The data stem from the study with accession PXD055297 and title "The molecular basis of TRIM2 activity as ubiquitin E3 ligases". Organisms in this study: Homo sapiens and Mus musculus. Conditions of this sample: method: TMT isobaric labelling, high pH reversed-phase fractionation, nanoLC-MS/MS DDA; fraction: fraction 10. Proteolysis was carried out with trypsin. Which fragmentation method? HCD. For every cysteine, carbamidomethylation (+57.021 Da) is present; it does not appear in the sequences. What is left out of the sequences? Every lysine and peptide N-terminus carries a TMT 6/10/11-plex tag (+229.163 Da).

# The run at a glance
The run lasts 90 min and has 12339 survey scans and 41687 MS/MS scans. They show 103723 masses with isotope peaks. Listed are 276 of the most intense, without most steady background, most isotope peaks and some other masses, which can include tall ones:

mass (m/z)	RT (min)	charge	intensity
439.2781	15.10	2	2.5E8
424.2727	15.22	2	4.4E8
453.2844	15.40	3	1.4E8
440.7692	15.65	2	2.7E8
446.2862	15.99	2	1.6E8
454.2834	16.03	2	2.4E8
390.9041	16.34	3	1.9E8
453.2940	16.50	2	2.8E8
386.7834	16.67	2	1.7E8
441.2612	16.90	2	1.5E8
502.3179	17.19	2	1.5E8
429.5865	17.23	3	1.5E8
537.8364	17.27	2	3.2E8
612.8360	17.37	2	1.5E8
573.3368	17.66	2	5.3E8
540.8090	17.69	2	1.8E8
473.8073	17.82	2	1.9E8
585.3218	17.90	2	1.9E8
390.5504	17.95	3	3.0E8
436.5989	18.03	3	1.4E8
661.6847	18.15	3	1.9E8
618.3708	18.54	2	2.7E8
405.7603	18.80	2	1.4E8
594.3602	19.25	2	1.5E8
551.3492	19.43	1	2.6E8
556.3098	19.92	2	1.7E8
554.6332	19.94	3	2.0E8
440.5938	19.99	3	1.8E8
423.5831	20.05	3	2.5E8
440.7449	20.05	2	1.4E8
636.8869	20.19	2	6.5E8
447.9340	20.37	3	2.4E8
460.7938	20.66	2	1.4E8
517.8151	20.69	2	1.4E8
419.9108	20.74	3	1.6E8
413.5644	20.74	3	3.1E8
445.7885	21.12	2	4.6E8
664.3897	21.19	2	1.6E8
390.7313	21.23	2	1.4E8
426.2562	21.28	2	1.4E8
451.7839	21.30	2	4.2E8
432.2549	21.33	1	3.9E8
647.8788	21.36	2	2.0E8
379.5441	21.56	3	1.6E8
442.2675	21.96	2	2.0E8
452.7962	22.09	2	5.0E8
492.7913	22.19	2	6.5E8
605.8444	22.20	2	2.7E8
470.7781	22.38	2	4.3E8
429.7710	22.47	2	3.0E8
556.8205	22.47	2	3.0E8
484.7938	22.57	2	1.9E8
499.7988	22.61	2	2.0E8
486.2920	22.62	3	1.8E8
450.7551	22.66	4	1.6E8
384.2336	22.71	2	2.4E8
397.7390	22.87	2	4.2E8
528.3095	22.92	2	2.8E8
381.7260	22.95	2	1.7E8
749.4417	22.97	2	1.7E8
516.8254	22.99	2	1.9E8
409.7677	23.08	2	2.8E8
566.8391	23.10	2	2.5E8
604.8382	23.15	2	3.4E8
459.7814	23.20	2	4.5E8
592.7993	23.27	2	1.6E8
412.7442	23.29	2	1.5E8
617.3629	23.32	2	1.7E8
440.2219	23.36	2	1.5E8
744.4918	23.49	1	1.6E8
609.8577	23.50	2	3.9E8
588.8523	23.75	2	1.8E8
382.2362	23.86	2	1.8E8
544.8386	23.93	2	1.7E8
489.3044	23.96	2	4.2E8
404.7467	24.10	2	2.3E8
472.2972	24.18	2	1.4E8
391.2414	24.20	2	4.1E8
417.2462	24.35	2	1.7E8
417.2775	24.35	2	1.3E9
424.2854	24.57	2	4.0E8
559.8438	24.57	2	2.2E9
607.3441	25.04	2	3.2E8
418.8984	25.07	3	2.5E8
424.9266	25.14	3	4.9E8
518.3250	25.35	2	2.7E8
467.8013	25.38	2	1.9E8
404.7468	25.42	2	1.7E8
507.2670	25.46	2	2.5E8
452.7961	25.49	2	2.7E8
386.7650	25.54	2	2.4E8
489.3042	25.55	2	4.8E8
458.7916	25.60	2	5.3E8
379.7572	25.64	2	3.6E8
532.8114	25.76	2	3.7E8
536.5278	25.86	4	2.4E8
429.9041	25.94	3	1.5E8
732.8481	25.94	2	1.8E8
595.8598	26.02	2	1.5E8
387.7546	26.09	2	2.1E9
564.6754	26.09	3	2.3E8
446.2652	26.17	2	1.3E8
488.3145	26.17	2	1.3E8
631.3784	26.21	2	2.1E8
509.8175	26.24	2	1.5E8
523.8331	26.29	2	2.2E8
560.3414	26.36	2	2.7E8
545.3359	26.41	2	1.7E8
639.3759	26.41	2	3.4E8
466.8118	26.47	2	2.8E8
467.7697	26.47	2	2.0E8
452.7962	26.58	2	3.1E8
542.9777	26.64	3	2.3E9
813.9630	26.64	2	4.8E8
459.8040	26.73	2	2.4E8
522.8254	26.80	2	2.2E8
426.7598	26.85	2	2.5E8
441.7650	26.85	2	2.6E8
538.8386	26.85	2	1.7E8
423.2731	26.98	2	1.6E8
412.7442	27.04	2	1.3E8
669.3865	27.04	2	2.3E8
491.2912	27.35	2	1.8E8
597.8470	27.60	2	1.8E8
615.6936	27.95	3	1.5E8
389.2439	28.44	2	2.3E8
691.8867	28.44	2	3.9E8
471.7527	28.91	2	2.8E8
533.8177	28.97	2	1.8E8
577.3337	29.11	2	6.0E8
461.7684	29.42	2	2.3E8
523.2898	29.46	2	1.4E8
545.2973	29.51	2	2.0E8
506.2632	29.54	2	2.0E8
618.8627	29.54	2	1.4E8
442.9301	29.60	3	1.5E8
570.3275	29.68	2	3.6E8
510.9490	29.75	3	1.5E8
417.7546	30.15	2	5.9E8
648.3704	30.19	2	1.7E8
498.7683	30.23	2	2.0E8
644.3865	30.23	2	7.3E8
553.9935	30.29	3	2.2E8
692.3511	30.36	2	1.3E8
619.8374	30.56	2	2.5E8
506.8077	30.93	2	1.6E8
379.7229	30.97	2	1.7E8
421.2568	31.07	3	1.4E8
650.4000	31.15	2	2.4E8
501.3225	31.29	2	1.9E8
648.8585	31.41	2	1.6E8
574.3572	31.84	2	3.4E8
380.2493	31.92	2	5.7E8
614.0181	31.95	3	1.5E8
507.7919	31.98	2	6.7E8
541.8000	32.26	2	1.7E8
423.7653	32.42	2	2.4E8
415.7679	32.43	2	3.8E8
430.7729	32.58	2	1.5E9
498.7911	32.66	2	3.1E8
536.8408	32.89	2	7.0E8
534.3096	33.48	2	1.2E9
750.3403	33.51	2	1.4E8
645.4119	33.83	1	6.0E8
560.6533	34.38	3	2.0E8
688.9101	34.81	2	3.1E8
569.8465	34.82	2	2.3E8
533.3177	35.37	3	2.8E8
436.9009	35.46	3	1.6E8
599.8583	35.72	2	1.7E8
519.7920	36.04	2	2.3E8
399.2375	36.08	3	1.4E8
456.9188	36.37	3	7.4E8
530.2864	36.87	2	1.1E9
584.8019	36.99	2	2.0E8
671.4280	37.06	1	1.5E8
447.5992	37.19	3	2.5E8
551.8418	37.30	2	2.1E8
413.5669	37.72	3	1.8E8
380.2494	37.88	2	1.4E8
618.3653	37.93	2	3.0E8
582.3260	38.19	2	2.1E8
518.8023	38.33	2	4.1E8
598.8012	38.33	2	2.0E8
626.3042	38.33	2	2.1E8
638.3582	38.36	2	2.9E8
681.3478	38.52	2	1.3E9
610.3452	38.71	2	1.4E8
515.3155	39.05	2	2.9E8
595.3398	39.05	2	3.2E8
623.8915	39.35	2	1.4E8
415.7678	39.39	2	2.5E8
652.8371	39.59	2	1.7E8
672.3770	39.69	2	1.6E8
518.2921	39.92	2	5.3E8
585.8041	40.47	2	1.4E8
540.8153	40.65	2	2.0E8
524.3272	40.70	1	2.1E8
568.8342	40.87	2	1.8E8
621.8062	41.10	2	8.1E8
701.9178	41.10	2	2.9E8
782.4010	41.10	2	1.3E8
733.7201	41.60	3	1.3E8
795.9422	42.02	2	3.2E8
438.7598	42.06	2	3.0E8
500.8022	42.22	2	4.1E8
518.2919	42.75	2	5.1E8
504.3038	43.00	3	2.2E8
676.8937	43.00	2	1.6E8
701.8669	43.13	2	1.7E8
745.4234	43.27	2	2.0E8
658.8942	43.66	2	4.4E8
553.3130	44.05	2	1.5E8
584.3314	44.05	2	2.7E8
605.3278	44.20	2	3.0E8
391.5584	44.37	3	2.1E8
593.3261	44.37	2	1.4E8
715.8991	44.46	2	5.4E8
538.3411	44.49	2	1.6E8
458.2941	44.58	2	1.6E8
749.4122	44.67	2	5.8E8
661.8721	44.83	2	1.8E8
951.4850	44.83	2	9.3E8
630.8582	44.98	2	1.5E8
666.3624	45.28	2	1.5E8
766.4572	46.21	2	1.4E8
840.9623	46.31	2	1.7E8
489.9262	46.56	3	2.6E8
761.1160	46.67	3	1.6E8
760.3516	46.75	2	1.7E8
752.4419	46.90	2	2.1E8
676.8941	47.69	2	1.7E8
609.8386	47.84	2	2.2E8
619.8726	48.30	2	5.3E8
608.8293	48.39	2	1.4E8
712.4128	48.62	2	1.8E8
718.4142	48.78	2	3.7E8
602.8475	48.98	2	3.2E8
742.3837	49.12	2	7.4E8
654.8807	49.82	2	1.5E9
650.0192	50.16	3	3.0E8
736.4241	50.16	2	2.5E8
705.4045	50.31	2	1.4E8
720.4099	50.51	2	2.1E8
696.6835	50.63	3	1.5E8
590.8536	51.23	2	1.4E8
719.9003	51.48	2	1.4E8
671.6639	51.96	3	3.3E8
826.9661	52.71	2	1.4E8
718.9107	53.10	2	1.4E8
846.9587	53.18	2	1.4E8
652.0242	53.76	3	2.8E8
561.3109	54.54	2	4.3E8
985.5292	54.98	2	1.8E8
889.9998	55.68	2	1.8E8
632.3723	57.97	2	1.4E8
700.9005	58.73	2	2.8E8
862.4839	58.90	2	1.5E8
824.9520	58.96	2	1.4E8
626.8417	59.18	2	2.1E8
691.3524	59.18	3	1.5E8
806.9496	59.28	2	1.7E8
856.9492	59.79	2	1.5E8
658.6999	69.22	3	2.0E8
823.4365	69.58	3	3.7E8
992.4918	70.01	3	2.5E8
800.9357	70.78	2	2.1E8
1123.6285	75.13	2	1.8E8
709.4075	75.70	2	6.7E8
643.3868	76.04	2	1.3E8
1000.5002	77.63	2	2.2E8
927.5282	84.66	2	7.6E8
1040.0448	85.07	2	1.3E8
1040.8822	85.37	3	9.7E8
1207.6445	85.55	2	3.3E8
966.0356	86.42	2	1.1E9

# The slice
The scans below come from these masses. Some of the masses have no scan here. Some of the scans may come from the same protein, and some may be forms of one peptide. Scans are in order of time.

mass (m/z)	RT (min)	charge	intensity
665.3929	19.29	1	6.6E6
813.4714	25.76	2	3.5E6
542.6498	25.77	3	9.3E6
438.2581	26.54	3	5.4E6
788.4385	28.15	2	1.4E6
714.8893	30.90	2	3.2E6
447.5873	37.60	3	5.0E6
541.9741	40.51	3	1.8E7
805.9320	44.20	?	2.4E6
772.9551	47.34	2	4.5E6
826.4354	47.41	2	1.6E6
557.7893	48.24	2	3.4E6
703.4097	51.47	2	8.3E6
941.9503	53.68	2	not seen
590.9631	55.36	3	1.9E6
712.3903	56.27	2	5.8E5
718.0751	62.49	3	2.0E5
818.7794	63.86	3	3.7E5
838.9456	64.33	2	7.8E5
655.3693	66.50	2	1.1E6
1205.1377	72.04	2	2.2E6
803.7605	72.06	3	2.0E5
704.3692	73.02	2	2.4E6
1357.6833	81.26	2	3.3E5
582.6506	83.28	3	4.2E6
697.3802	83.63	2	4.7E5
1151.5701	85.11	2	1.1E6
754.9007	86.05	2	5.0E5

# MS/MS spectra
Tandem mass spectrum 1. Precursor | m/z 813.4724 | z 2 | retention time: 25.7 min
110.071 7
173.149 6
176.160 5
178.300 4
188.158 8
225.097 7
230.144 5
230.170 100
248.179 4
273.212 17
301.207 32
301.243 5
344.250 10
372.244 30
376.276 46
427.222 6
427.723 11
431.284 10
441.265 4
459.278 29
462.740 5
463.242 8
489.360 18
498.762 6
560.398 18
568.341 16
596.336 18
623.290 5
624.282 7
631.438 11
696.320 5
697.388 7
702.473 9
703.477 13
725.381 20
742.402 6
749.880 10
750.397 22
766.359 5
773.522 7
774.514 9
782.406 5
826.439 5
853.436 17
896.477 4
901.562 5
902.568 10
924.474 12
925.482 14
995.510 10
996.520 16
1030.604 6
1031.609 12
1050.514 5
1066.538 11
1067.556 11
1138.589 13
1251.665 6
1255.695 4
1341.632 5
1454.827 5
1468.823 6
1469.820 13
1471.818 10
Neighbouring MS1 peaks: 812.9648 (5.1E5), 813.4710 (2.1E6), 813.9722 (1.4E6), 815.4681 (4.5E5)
Matches:
#1 AASHEQAAAALK | 99%
Interpreted peaks:
- 110.07: H immonium
- 225.10: SH internal
- 230.17: intact tag
- 273.21: a1+
- 301.21: b1+
- 344.25: a2+
- 372.24: b2+
- 376.28: y1+
- 427.22: b6++
- 431.28: a3+
- 441.27: b3-H2O+
- 459.28: b3+
- 462.74: b7++
- 489.36: y2+
- 560.40: y3+
- 568.34: a4+
- 596.34: b4+
- 631.44: y4+
- 697.39: a5+
- 702.47: y5+
- 725.38: b5+
- 853.44: b6+
- 896.48: a7+
- 901.56: y7+
- 924.47: b7+
- 995.51: b8+
- 1030.60: y8+

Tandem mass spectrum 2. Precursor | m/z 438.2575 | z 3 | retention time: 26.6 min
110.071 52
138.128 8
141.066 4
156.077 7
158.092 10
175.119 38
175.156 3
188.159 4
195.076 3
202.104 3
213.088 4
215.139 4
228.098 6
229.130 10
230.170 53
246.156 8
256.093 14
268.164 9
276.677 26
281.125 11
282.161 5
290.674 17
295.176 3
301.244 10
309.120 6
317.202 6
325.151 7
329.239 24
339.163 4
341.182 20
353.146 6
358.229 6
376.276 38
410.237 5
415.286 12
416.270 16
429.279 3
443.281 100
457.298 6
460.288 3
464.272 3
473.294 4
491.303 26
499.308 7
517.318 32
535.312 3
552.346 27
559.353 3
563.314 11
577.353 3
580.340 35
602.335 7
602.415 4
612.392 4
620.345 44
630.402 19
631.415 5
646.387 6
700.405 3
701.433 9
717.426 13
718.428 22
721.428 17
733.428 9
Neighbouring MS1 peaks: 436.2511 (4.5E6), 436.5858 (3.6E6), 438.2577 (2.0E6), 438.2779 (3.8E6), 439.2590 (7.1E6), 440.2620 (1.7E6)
Matches:
#1 VNHLEDK | 99%
Interpreted peaks:
- 110.07: H immonium
- 230.17: intact tag
- 246.16: y2++
- 282.16: b3-NH3++
- 290.67: b3++
- 301.24: a1+
- 329.24: b1+
- 376.28: y1+
- 415.29: a2+
- 443.28: b2+
- 473.29: y2-H2O+
- 491.30: y2+
- 552.35: a3+
- 563.31: b3-NH3+
- 580.34: b3+
- 602.34: y3-H2O+
- 620.35: y3+
- 733.43: y4+

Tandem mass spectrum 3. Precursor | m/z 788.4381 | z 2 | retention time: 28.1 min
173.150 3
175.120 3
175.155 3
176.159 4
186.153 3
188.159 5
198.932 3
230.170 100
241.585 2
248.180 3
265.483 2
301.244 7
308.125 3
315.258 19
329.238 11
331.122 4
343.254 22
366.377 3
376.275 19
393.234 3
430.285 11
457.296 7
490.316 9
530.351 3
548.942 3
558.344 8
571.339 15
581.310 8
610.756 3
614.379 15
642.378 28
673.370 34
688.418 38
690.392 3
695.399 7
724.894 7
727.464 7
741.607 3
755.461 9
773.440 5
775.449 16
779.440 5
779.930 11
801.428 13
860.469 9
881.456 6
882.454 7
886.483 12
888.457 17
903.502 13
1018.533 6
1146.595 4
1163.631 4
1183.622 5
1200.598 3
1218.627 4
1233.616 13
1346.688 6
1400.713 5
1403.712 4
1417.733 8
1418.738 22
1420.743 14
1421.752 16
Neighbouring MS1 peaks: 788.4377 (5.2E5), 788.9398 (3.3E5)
Matches:
#1 ISQDQSPTNK | 99%
Interpreted peaks:
- 230.17: intact tag
- 315.26: a1+
- 331.12: SQD internal
- 343.25: b1+
- 376.28: y1+
- 430.29: b2+
- 490.32: y2+
- 530.35: a3+
- 558.34: b3+
- 673.37: b4+
- 688.42: y4+
- 775.45: y5+
- 779.44: precursor-H2O++
- 779.93: precursor-NH3++
- 801.43: b5+
- 860.47: a6+
- 886.48: y6-NH3+
- 888.46: b6+
- 903.50: y6+
- 1018.53: y7+
- 1146.60: y8+
- 1200.60: b9+
- 1233.62: y9+

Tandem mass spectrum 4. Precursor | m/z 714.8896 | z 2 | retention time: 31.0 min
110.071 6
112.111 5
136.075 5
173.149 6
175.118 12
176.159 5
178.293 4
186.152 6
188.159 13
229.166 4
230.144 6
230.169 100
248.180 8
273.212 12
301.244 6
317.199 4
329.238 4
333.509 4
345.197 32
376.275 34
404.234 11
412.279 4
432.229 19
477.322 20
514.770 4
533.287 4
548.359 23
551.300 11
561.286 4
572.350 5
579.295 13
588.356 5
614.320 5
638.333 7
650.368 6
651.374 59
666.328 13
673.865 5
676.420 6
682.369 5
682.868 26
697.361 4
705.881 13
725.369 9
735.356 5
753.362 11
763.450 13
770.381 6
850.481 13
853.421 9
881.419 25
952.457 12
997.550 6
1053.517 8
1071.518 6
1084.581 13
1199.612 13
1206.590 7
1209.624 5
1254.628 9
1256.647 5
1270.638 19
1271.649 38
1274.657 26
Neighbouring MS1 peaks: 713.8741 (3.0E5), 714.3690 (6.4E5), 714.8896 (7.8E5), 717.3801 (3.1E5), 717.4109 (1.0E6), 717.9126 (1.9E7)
Matches:
#1 DSFSSQATK | 99%
Interpreted peaks:
- 230.17: intact tag
- 317.20: a1+
- 345.20: b1+
- 376.28: y1+
- 404.23: a2+
- 432.23: b2+
- 477.32: y2+
- 548.36: y3+
- 551.30: a3+
- 561.29: b3-H2O+
- 579.30: b3+
- 638.33: a4+
- 666.33: b4+
- 676.42: y4+
- 705.88: precursor-H2O++
- 725.37: a5+
- 735.36: b5-H2O+
- 753.36: b5+
- 763.45: y5+
- 850.48: y6+
- 853.42: a6+
- 881.42: b6+
- 952.46: b7+
- 997.55: y7+
- 1084.58: y8+

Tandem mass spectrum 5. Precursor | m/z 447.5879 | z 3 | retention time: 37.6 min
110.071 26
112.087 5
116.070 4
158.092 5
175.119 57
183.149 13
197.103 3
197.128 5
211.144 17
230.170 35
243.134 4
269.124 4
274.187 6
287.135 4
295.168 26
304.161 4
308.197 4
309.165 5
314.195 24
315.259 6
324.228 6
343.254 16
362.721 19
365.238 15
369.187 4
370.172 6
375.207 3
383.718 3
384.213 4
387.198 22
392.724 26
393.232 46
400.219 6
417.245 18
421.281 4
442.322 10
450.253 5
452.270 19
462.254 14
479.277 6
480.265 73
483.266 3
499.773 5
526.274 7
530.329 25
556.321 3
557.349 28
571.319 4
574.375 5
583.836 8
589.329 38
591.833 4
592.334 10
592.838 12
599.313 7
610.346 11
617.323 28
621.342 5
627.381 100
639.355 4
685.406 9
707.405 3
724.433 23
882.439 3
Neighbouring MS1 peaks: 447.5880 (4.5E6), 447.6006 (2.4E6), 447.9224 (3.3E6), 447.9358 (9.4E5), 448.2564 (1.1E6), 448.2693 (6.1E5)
Matches:
#1 YSHPPLLER | 99%
Interpreted peaks:
- 110.07: H immonium
- 112.09: R-NH3 immonium
- 158.09: y1-NH3+
- 175.12: y1+
- 183.15: PL-CO internal
- 211.14: PL internal
- 230.17: intact tag
- 243.13: LE internal
- 287.14: y2-NH3+
- 304.16: y2+
- 308.20: PPL internal
- 309.17: b3++
- 314.20: y5++
- 324.23: PLL internal
- 362.72: y6++
- 365.24: a1+
- 393.23: b1+
- 400.22: y3-NH3+
- 417.25: y3+
- 421.28: PPLL internal
- 452.27: a2+
- 462.25: b2-H2O+
- 480.27: b2+
- 530.33: y4+
- 589.33: a3+
- 599.31: b3-H2O+
- 617.32: b3+
- 627.38: y5+
- 707.41: y6-NH3+
- 724.43: y6+

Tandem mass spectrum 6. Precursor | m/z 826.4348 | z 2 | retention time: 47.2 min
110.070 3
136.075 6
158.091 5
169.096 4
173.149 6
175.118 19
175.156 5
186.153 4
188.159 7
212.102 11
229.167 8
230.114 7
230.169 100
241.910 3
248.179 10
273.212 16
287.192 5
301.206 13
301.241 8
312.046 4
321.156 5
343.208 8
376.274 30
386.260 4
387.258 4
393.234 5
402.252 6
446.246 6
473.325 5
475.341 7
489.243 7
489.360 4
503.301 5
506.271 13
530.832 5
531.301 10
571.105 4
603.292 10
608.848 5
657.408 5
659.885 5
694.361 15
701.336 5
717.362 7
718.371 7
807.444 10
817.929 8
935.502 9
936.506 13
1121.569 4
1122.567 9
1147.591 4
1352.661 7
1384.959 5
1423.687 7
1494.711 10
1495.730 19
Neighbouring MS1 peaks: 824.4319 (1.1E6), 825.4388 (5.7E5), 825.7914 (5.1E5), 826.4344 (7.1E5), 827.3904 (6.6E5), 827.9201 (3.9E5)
Matches:
#1 ATEYLQPNPAYR | 99%
Interpreted peaks:
- 136.08: Y immonium
- 158.09: y1-NH3+
- 175.12: y1+
- 230.17: intact tag
- 273.21: a1+
- 301.21: b1+
- 321.16: y2-NH3+
- 402.25: b2+
- 489.24: y4-NH3+
- 503.30: a3+
- 506.27: y4+
- 531.30: b3+
- 603.29: y5-NH3+
- 694.36: b4+
- 717.36: y6+
- 807.44: b5+
- 817.93: precursor-NH3++
- 935.50: b6+
- 1121.57: y9+

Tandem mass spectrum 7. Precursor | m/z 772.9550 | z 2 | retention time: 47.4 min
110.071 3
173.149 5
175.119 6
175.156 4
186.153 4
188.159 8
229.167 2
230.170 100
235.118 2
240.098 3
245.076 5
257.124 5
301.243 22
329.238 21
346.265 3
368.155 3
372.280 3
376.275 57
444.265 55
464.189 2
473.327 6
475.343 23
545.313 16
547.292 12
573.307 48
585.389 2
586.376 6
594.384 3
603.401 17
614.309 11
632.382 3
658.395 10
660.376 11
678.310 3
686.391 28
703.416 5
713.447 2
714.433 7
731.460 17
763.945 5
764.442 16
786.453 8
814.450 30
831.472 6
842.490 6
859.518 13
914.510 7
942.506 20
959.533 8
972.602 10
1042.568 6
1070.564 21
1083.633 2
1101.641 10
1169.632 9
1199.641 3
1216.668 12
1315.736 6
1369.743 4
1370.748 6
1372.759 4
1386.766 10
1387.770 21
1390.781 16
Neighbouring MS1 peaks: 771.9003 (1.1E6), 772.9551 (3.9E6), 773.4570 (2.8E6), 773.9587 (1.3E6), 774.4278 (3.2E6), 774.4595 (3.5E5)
Matches:
#1 VDELQQQVK | 99%
Interpreted peaks:
- 230.17: intact tag
- 245.08: DE internal
- 257.12: QQ internal
- 301.24: a1+
- 329.24: b1+
- 376.28: y1+
- 444.27: b2+
- 475.34: y2+
- 545.31: a3+
- 573.31: b3+
- 585.39: y3-H2O+
- 586.38: y3-NH3+
- 603.40: y3+
- 658.40: a4+
- 686.39: b4+
- 713.45: y4-H2O+
- 714.43: y4-NH3+
- 731.46: y4+
- 763.95: precursor-H2O++
- 764.44: precursor-NH3++
- 786.45: a5+
- 814.45: b5+
- 842.49: y5-NH3+
- 859.52: y5+
- 914.51: a6+
- 942.51: b6+
- 972.60: y6+
- 1042.57: a7+
- 1070.56: b7+
- 1083.63: y7-H2O+
- 1101.64: y7+
- 1169.63: b8+
- 1199.64: y8-NH3+
- 1216.67: y8+

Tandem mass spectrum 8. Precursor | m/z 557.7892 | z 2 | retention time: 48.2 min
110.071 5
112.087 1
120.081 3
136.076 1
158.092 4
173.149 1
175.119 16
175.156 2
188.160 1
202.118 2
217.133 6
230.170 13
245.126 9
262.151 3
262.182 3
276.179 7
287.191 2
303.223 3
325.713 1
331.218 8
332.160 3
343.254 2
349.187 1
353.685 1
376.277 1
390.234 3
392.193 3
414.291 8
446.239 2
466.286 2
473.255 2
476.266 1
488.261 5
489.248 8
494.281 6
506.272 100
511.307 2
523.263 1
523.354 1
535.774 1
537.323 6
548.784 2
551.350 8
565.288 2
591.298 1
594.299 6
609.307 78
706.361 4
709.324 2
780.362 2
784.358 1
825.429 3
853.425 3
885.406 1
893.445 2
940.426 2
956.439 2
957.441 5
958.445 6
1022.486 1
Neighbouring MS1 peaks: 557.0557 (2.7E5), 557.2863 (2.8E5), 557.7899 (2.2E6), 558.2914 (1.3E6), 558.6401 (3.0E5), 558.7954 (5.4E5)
Matches:
#1 TYDPFSR | 99%
Interpreted peaks:
- 112.09: R-NH3 immonium
- 120.08: F immonium
- 136.08: Y immonium
- 158.09: y1-NH3+
- 175.12: y1+
- 230.17: intact tag
- 245.13: y2-NH3+
- 262.15: y2+
- 303.22: a1+
- 331.22: b1+
- 332.16: PFS internal
- 392.19: y3-NH3+
- 466.29: a2+
- 476.27: b2-H2O+
- 488.26: y4-H2O+
- 489.25: y4-NH3+
- 494.28: b2+
- 506.27: y4+
- 548.78: precursor-H2O++
- 591.30: b3-H2O+
- 609.31: b3+
- 706.36: b4+
- 784.36: y6+
- 825.43: a5+
- 853.43: b5+
Probably co-isolated: IAHVELADAGQYR [z=3] - b2+ 414.29, y4+ 523.26, b3+ 551.35, y5+ 594.30, y6+ 709.32, y7+ 780.36, y8+ 893.45, y9+ 1022.49

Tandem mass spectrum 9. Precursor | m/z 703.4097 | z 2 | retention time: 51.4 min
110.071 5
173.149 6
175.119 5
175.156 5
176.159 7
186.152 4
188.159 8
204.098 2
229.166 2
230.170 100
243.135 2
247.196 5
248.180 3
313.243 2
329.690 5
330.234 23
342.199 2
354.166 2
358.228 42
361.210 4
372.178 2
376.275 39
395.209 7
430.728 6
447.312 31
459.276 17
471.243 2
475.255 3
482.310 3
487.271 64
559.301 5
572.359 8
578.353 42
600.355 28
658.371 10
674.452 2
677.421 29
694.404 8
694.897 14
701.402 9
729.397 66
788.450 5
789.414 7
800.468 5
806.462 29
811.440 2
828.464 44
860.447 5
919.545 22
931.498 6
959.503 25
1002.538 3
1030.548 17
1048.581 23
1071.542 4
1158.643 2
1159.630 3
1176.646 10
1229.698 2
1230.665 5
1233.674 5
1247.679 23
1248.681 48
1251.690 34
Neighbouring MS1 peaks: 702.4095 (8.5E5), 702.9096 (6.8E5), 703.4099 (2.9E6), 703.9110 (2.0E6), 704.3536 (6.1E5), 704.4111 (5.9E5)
Matches:
#1 QEIEVMAK | 99%
Interpreted peaks:
- 230.17: intact tag
- 243.14: EI internal
- 330.23: a1+
- 354.17: EIE-H2O internal
- 358.23: b1+
- 372.18: EIE internal
- 376.28: y1+
- 447.31: y2+
- 459.28: a2+
- 471.24: EIEV internal
- 487.27: b2+
- 572.36: a3+
- 578.35: y3+
- 600.36: b3+
- 677.42: y4+
- 694.40: precursor-H2O++
- 694.90: precursor-NH3++
- 701.40: a4+
- 729.40: b4+
- 788.45: y5-H2O+
- 800.47: a5+
- 806.46: y5+
- 811.44: b5-NH3+
- 828.46: b5+
- 919.55: y6+
- 959.50: b6+
- 1030.55: b7+
- 1048.58: y7+

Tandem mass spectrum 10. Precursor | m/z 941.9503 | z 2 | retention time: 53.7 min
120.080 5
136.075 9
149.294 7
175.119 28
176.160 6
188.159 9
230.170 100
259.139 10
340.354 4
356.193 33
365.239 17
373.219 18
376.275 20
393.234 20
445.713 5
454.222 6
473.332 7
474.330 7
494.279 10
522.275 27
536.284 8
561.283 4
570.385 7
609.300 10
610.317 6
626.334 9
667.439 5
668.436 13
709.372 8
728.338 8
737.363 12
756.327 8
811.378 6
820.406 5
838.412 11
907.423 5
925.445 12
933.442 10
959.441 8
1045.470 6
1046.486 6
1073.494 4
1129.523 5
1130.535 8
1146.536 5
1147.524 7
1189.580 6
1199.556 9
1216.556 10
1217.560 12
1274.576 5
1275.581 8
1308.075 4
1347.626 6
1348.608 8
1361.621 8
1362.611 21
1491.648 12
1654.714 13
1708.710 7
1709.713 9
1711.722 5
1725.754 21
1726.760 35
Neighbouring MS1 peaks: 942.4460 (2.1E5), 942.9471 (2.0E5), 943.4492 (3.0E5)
Matches:
#1 YESQTSFGSMYPTR | 90%
Interpreted peaks:
- 120.08: F immonium
- 136.08: Y immonium
- 175.12: y1+
- 230.17: intact tag
- 259.14: y2-NH3+
- 356.19: y3-NH3+
- 365.24: a1+
- 373.22: y3+
- 393.23: b1+
- 494.28: a2+
- 522.28: b2+
- 536.28: y4+
- 609.30: b3+
- 709.37: a4+
- 737.36: b4+
- 811.38: y7+
- 820.41: b5-H2O+
- 838.41: b5+
- 907.42: b6-H2O+
- 925.45: b6+
- 933.44: precursor-NH3++
- 1045.47: y9+
- 1129.52: b8+
- 1146.54: y10+
- 1199.56: b9-NH3+
- 1216.56: b9+
- 1217.56: b9+ 13C
- 1274.58: y11+
- 1275.58: y11+ 13C
- 1347.63: b10+
- 1361.62: y12+

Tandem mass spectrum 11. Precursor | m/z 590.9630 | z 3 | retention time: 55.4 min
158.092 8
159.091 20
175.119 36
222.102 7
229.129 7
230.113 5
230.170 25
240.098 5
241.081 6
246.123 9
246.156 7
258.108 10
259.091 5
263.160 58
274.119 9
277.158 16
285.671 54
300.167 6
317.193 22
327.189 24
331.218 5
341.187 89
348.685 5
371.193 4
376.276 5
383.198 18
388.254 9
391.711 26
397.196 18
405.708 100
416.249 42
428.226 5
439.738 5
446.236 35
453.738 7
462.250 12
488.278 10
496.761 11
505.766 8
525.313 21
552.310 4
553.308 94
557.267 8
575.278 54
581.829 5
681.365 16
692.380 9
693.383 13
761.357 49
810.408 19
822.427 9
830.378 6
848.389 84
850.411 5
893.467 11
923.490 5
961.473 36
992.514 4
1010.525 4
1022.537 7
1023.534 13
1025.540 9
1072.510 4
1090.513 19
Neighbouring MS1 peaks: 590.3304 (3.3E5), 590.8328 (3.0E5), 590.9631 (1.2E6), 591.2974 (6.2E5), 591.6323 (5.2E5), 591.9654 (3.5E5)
Matches:
#1 WHQELSWEEAAR | 99%
Interpreted peaks:
- 158.09: y1-NH3+
- 159.09: W immonium
- 175.12: y1+
- 229.13: y2-NH3+
- 230.11: QE-CO internal
- 230.17: intact tag
- 240.10: QE-H2O internal
- 241.08: EE-H2O internal
- 246.12: SW-CO internal
- 246.16: y2+
- 258.11: QE internal
- 259.09: EE internal
- 274.12: SW internal
- 277.16: b2++
- 300.17: y3-NH3+
- 317.19: y3+
- 341.19: b3++
- 371.19: QEL internal
- 388.25: a1+
- 397.20: b4-NH3++
- 405.71: b4++
- 416.25: b1+
- 428.23: y4-H2O+
- 446.24: y4+
- 453.74: b5-NH3++
- 462.25: b5++
- 496.76: b6-H2O++
- 505.77: b6++
- 525.31: a2+
- 553.31: b2+
- 557.27: y5-H2O+
- 575.28: y5+
- 681.37: b3+
- 761.36: y6+
- 810.41: b4+
- 830.38: y7-H2O+
- 848.39: y7+
- 923.49: b5+
- 961.47: y8+
- 992.51: b6-H2O+
- 1010.53: b6+
- 1072.51: y9-H2O+
- 1090.51: y9+

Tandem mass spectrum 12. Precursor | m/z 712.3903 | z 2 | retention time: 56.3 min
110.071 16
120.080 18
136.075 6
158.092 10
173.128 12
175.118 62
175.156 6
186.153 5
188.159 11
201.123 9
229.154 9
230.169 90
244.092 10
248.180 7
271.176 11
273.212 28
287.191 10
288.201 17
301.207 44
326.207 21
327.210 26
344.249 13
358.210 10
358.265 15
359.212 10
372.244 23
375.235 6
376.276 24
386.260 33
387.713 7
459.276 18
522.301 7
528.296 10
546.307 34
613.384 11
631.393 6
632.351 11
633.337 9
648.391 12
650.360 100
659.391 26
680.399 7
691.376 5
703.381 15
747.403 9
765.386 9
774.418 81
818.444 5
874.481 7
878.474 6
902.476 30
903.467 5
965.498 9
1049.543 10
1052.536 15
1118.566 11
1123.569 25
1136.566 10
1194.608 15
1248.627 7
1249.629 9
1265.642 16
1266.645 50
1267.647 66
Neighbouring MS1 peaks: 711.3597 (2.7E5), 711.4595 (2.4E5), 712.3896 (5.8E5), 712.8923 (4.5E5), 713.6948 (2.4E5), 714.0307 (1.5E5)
Matches:
#1 AASSIDQFSIR | 99%
Interpreted peaks:
- 120.08: F immonium
- 158.09: y1-NH3+
- 173.13: SI-CO internal
- 175.12: y1+
- 201.12: SI internal
- 230.17: intact tag
- 244.09: DQ internal
- 271.18: y2-NH3+
- 273.21: a1+
- 288.20: y2+
- 301.21: b1+
- 344.25: a2+
- 358.21: y3-NH3+
- 372.24: b2+
- 375.24: y3+
- 459.28: b3+
- 522.30: y4+
- 528.30: b4-H2O+
- 546.31: b4+
- 631.39: a5+
- 632.35: y5-H2O+
- 633.34: y5-NH3+
- 650.36: y5+
- 659.39: b5+
- 703.38: precursor-H2O++
- 765.39: y6+
- 774.42: b6+
- 874.48: a7+
- 878.47: y7+
- 902.48: b7+
- 965.50: y8+
- 1049.54: b8+
- 1052.54: y9+
- 1118.57: b9-H2O+
- 1123.57: y10+
- 1136.57: b9+

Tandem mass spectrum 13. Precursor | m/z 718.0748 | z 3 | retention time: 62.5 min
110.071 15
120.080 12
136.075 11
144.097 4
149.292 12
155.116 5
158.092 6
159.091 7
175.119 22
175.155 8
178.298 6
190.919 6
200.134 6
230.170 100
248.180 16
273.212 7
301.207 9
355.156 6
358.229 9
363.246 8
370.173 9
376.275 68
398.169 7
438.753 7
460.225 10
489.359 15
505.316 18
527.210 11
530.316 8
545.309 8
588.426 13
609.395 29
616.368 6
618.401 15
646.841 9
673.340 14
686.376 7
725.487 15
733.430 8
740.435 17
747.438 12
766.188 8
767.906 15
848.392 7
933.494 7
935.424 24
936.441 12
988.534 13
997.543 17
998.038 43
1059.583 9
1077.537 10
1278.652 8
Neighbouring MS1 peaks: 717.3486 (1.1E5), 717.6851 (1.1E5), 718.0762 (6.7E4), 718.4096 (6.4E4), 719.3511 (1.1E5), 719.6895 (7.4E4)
Matches:
#1 AQEDFDKIELEK | 99%
Interpreted peaks:
- 120.08: F immonium
- 230.17: intact tag
- 273.21: a1+
- 301.21: b1+
- 376.28: y1+
- 505.32: y2+
- 530.32: a3+
- 609.40: y6++
- 618.40: y3+
- 646.84: b7++
- 673.34: b4+
- 740.44: y8++
- 747.44: y4+
- 767.91: b9++
- 935.42: b6+

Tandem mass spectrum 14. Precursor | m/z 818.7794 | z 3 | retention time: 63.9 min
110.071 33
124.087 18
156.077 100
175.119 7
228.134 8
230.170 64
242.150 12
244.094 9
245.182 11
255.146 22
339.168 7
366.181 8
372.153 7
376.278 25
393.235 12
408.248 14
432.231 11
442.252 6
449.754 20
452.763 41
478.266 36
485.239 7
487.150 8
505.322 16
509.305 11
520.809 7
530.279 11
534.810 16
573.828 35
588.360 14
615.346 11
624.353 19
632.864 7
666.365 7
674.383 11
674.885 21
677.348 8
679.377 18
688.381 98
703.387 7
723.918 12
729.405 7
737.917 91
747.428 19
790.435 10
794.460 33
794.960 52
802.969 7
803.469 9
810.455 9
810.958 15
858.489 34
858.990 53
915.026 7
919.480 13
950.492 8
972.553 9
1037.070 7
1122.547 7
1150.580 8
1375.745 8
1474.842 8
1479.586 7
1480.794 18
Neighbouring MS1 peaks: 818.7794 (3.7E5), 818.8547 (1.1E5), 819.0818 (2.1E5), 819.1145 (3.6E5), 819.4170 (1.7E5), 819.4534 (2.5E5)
Matches:
#1 SDKDLETQVIQLNEQVH | 99%
Interpreted peaks:
- 110.07: H immonium
- 156.08: y1+
- 228.13: QV internal
- 230.17: intact tag
- 242.15: IQ internal
- 244.09: NE internal
- 255.15: y2+
- 366.18: y3-NH3+
- 372.15: NEQ internal
- 432.23: b2+
- 452.76: b4++
- 485.24: QLNE internal
- 509.31: b5++
- 573.83: b6++
- 615.35: b7-H2O++
- 624.35: b7++
- 679.38: b8-H2O++
- 688.38: b8++
- 729.41: b9-NH3++
- 737.92: b9++
- 794.46: b10++
- 794.96: b10++ 13C
- 858.49: b11++
- 858.99: b11++ 13C
- 915.03: b12++
- 1375.75: b8+
- 1474.84: b9+

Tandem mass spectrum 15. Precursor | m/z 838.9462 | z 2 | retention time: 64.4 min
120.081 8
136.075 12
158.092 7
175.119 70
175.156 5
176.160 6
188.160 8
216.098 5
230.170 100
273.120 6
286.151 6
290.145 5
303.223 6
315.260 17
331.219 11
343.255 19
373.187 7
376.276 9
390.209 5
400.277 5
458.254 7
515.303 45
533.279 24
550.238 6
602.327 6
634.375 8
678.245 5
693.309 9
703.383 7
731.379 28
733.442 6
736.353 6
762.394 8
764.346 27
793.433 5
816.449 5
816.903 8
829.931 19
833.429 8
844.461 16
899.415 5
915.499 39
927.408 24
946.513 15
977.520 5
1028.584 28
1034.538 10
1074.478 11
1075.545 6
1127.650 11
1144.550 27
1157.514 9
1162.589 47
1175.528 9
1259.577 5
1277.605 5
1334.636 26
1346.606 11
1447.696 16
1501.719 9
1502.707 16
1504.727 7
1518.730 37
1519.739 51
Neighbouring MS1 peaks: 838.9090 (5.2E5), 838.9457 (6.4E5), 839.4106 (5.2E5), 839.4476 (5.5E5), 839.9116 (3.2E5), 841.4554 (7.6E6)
Matches:
#1 LGDSELALVCSQR | 99%
Interpreted peaks:
- 158.09: y1-NH3+
- 175.12: y1+
- 216.10: SQ internal
- 230.17: intact tag
- 286.15: y2-NH3+
- 315.26: a1+
- 343.26: b1+
- 373.19: y3-NH3+
- 390.21: y3+
- 400.28: b2+
- 515.30: b3+
- 550.24: y4+
- 602.33: b4+
- 703.38: a5+
- 731.38: b5+
- 762.39: y6+
- 829.93: precursor-H2O++
- 833.43: y7+
- 844.46: b6+
- 915.50: b7+
- 946.51: y8+
- 1028.58: b8+
- 1075.55: y9+
- 1127.65: b9+
- 1162.59: y10+
- 1277.61: y11+
- 1334.64: y12+

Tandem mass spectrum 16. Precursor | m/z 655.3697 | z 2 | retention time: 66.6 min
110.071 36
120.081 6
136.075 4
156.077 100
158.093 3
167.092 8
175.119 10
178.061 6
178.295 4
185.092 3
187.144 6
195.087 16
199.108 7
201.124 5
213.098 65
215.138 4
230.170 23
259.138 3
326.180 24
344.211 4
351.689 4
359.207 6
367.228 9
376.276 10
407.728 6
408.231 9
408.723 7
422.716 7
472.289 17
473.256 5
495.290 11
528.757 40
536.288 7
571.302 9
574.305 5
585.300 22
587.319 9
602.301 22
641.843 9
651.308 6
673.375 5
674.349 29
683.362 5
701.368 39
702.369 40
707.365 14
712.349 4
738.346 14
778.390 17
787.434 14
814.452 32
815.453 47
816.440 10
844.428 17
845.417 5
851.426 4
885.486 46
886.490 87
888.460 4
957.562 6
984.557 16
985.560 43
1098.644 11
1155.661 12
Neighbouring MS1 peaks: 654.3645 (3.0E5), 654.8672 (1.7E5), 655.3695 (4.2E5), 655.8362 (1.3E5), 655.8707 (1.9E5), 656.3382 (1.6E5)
Matches:
#1 NEEVLAVLGH | 99%
Interpreted peaks:
- 110.07: H immonium
- 156.08: y1+
- 195.09: y2-H2O+
- 213.10: y2+
- 230.17: intact tag
- 326.18: y3+
- 344.21: b1+
- 473.26: b2+
- 574.31: a3+
- 602.30: b3+
- 673.38: a4+
- 683.36: b4-H2O+
- 701.37: b4+
- 814.45: b5+
- 885.49: b6+
- 984.56: b7+

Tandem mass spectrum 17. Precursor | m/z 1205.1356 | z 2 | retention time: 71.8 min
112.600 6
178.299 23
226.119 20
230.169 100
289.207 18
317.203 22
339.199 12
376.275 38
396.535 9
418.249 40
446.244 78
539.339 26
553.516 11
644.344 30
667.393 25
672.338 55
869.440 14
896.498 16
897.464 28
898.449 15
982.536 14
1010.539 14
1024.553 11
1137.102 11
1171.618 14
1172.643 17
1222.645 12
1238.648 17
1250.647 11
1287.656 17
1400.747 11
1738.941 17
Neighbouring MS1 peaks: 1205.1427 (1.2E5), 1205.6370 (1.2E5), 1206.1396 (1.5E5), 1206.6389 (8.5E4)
Matches:
#1 SEPEPQILDFQTQQYK | 99%
Interpreted peaks:
- 226.12: PQ internal
- 230.17: intact tag
- 289.21: a1+
- 317.20: b1+
- 376.28: y1+
- 418.25: a2+
- 446.24: b2+
- 539.34: y2+
- 644.34: a4+
- 667.39: y3+
- 672.34: b4+
- 896.50: y5+
- 897.46: b6+
- 982.54: y14++
- 1010.54: b7+
- 1024.55: y6+
- 1171.62: y7+
- 1238.65: b9+

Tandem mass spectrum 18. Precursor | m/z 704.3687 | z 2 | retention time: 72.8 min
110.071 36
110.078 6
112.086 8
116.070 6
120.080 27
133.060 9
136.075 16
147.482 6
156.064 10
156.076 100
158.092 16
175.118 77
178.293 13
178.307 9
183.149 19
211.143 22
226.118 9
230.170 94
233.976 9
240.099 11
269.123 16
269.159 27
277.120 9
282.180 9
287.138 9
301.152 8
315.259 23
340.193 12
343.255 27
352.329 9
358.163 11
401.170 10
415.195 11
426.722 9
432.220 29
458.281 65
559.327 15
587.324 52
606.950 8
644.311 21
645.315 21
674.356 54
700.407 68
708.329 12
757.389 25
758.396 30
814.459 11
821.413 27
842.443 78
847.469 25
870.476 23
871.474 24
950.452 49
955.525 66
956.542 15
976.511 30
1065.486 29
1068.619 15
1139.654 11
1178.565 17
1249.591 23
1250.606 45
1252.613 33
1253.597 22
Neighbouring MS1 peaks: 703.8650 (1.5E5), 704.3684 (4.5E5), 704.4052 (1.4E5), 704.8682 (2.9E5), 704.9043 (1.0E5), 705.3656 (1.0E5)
Matches:
#1 LDELFEQER | 99%
Interpreted peaks:
- 112.09: R-NH3 immonium
- 120.08: F immonium
- 158.09: y1-NH3+
- 175.12: y1+
- 230.17: intact tag
- 287.14: y2-NH3+
- 315.26: a1+
- 343.26: b1+
- 358.16: DEL internal
- 415.20: y3-NH3+
- 432.22: y3+
- 458.28: b2+
- 559.33: a3+
- 587.32: b3+
- 700.41: b4+
- 708.33: y5+
- 821.41: y6+
- 847.47: b5+
- 950.45: y7+
- 976.51: b6+
- 1065.49: y8+

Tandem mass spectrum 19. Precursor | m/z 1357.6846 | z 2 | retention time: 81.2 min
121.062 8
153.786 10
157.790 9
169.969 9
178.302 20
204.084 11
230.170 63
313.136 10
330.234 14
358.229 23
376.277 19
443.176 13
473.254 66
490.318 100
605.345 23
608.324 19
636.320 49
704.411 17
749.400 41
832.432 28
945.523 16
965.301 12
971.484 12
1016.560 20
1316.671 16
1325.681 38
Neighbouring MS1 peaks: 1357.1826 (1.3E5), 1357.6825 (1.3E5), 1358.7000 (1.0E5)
Matches:
#1 QDYLM[+15.9949]LATLDENEEVVDGGK with an M+1 precursor | 90%
Interpreted peaks:
- 230.17: intact tag
- 330.23: a1+
- 358.23: b1+
- 376.28: y1+
- 473.25: b2+
- 490.32: y3+
- 605.35: y4+
- 608.32: a3+
- 636.32: b3+
- 704.41: y5+
- 749.40: b4+
- 945.52: b6-CH4SO+
- 1016.56: b7-CH4SO+

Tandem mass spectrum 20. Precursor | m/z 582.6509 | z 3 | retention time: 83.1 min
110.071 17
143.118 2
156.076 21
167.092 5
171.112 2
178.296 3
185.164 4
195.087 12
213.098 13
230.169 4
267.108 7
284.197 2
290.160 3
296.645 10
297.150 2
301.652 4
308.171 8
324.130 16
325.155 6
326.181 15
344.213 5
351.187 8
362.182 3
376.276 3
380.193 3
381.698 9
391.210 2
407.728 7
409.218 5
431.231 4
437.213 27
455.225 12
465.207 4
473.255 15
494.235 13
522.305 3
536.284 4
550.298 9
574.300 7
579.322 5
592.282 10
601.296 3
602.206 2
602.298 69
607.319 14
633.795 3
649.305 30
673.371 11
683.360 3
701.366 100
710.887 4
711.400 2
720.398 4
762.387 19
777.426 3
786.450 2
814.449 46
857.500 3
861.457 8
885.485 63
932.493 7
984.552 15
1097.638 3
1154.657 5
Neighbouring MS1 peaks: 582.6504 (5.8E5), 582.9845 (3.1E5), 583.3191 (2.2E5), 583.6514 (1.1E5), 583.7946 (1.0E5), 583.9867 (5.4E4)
Compared with scan 16, the neutral mass is about 436.21 Da heavier. The peaks in common include scan 16's b3+, b4+, b5+, b6+, b7+, y1+, y2+ and y3+.
Matches:
#1 NEEVLAVLGHELGH | 99%
Interpreted peaks:
- 110.07: H immonium
- 143.12: AV-CO internal
- 156.08: y1+
- 171.11: AV internal
- 195.09: y2-H2O+
- 213.10: y2+
- 230.17: intact tag
- 267.11: HE internal
- 284.20: VLA internal
- 296.65: y5++
- 308.17: y3-H2O+
- 324.13: GHE internal
- 325.16: y6++
- 326.18: y3+
- 344.21: b1+
- 362.18: HEL-H2O internal
- 380.19: HEL internal
- 381.70: y7++
- 431.23: y8++
- 437.21: y4-H2O+
- 455.23: y4+
- 473.26: b2+
- 574.30: a3+
- 592.28: y5+
- 602.30: b3+
- 649.31: y6+
- 673.37: a4+
- 683.36: b4-H2O+
- 701.37: b4+
- 710.89: b11++
- 762.39: y7+
- 786.45: a5+
- 814.45: b5+
- 861.46: y8+
- 885.49: b6+
- 932.49: y9+
- 984.55: b7+
- 1097.64: b8+
- 1154.66: b9+

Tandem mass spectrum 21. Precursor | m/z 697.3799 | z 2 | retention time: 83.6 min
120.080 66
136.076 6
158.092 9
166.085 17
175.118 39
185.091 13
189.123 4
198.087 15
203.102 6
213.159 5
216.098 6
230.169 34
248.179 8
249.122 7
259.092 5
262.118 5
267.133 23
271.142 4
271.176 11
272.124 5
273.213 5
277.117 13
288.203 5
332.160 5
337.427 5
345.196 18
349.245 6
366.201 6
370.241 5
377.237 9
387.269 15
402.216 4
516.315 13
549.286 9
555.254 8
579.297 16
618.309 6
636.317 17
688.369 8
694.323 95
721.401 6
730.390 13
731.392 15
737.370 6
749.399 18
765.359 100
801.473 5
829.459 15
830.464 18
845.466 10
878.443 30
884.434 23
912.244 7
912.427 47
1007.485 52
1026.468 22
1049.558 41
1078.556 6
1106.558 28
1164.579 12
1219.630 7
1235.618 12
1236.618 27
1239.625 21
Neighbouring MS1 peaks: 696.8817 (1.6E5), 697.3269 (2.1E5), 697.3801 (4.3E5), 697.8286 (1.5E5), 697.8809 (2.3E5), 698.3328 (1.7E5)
Matches:
#1 N[+0.9840]GFSLEEVLR | 99%
Interpreted peaks:
- 120.08: F immonium
- 158.09: y1-NH3+
- 175.12: y1+
- 230.17: intact tag
- 271.18: y2-NH3+
- 288.20: y2+
- 345.20: b1+
- 370.24: y3-NH3+
- 387.27: y3+
- 402.22: b2+
- 516.32: y4+
- 549.29: b3+
- 618.31: b4-H2O+
- 636.32: b4+
- 688.37: precursor-H2O++
- 731.39: b5-H2O+
- 749.40: b5+
- 845.47: y7+
- 878.44: b6+
- 1007.49: b7+
- 1049.56: y9+
- 1078.56: a8+
- 1106.56: b8+
- 1219.63: b9+

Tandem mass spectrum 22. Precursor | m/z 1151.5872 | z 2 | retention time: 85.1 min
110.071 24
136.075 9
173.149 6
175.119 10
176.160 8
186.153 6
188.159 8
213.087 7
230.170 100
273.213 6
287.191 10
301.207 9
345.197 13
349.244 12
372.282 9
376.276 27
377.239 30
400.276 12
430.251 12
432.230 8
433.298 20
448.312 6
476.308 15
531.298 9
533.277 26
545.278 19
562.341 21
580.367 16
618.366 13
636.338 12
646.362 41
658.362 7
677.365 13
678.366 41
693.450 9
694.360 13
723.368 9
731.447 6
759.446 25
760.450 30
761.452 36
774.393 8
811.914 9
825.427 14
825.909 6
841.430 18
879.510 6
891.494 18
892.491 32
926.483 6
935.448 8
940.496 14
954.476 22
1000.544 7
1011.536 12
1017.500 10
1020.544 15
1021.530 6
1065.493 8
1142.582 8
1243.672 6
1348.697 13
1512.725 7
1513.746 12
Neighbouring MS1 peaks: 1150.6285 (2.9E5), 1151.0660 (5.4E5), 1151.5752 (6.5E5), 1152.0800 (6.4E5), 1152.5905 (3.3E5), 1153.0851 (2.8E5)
Matches:
#1 GLYDFEPENEGELGFK | 98%
Interpreted peaks:
- 136.08: Y immonium
- 230.17: intact tag
- 287.19: b1+
- 372.28: a2+
- 376.28: y1+
- 400.28: b2+
- 580.37: y3+
- 678.37: b4+
- 693.45: y4+
- 825.43: b5+
- 879.51: y6+
- 926.48: a6+
- 954.48: b6+
- 1142.58: precursor-H2O++
- 1348.70: y10+

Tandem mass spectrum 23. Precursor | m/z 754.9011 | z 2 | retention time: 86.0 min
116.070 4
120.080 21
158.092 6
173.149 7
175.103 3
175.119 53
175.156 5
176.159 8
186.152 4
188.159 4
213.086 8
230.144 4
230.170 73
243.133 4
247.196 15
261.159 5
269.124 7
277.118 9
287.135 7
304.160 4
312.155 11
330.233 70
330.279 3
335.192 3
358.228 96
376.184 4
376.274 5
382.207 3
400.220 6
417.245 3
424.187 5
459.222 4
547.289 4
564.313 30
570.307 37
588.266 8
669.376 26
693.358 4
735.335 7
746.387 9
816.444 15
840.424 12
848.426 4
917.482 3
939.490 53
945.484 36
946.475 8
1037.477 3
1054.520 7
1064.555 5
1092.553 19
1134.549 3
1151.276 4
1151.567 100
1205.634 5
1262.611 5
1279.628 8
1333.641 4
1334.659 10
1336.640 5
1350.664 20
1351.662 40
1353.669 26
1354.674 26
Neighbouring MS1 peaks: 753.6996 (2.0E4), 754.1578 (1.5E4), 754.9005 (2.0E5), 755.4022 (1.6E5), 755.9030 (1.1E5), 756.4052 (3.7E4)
Matches:
#1 QPDVFEFLER | 99%
Interpreted peaks:
- 120.08: F immonium
- 158.09: y1-NH3+
- 175.12: y1+
- 213.09: PD internal
- 230.17: intact tag
- 243.13: LE internal
- 261.16: FL internal
- 277.12: FE internal
- 287.14: y2-NH3+
- 304.16: y2+
- 312.16: PDV internal
- 330.23: a1+
- 358.23: b1+
- 376.18: VFE internal
- 400.22: y3-NH3+
- 417.25: y3+
- 424.19: FEF internal
- 459.22: PDVF internal
- 547.29: y4-NH3+
- 564.31: y4+
- 570.31: b3+
- 588.27: PDVFE internal
- 669.38: b4+
- 693.36: y5+
- 735.34: PDVFEF internal
- 746.39: precursor-NH3++
- 816.44: b5+
- 840.42: y6+
- 939.49: y7+
- 945.48: b6+
- 1054.52: y8+
- 1064.56: a7+
- 1092.55: b7+
- 1134.55: y9-NH3+
- 1151.57: y9+
- 1205.63: b8+

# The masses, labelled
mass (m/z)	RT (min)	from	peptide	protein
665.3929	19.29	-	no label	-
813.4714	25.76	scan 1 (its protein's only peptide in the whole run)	AASHEQAAAALK	Dlg1 (rests on one peptide)
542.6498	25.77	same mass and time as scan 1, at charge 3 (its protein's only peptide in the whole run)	AASHEQAAAALK	Dlg1 (rests on one peptide)
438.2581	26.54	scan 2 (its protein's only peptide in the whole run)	VNHLEDK	Prmt7 (rests on one peptide)
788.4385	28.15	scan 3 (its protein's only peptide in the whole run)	ISQDQSPTNK	Gprc5c (rests on one peptide)
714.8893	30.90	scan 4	DSFSSQATK	Wdr91
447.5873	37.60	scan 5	YSHPPLLER	Zmpste24
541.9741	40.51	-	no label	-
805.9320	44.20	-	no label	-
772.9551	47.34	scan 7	VDELQQQVK	Golga5
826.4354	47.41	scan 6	ATEYLQPNPAYR	Sh3gl3
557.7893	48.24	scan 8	TYDPFSR	Cebpz
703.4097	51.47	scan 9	QEIEVMAK	Zmpste24
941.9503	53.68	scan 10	YESQTSFGSMYPTR	Cxxc1
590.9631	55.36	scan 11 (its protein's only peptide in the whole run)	WHQELSWEEAAR	Selenon (rests on one peptide)
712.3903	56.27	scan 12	AASSIDQFSIR	Golga5
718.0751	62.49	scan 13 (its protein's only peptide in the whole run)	AQEDFDKIELEK	Ankrd26 (rests on one peptide)
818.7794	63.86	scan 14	SDKDLETQVIQLNEQVH	Mapre2
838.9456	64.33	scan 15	LGDSELALVCSQR	Wdr91
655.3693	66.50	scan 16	NEEVLAVLGH	Zmpste24
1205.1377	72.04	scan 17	SEPEPQILDFQTQQYK	Acox1
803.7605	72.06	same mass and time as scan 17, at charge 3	SEPEPQILDFQTQQYK	Acox1
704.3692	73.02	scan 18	LDELFEQER	Cxxc1
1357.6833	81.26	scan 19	QDYLM[+15.9949]LATLDENEEVVDGGK with an M+1 precursor	Cebpz
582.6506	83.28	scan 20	NEEVLAVLGHELGH	Zmpste24
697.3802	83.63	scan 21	N[+0.9840]GFSLEEVLR	Cebpz
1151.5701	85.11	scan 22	GLYDFEPENEGELGFK	Sh3gl3
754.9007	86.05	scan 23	QPDVFEFLER	Cebpz

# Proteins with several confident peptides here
- Scans 4 and 15: 2 peptides of WD repeat-containing protein 91 (Wdr91, Q7TMQ7). These scans cover residues 238-250 and 293-301 of its 748 residues.
- Scans 5, 9, 16 and 20: 4 peptides of CAAX prenyl protease 1 homolog (Zmpste24, Q80W54). These scans cover residues 236-243, 326-339 and 457-465 of its 475 residues.
- Scans 6 and 22: 2 peptides of Endophilin-A3 (Sh3gl3, Q62421). These scans cover residues 54-65 and 292-307 of its 347 residues.
- Scans 7 and 12: 2 peptides of Golgin subfamily A member 5 (Golga5, Q9QYE6). These scans cover residues 405-413 and 674-684 of its 729 residues.
- Scans 8, 19, 21 and 23: 4 peptides of CCAAT/enhancer-binding protein zeta (Cebpz, P53569). These scans cover residues 38-47, 53-72, 163-172 and 696-702 of its 1052 residues.
- Scans 10 and 18: 2 peptides of CXXC-type zinc finger protein 1 (Cxxc1, Q9CWW7). These scans cover residues 513-526 and 616-624 of its 660 residues.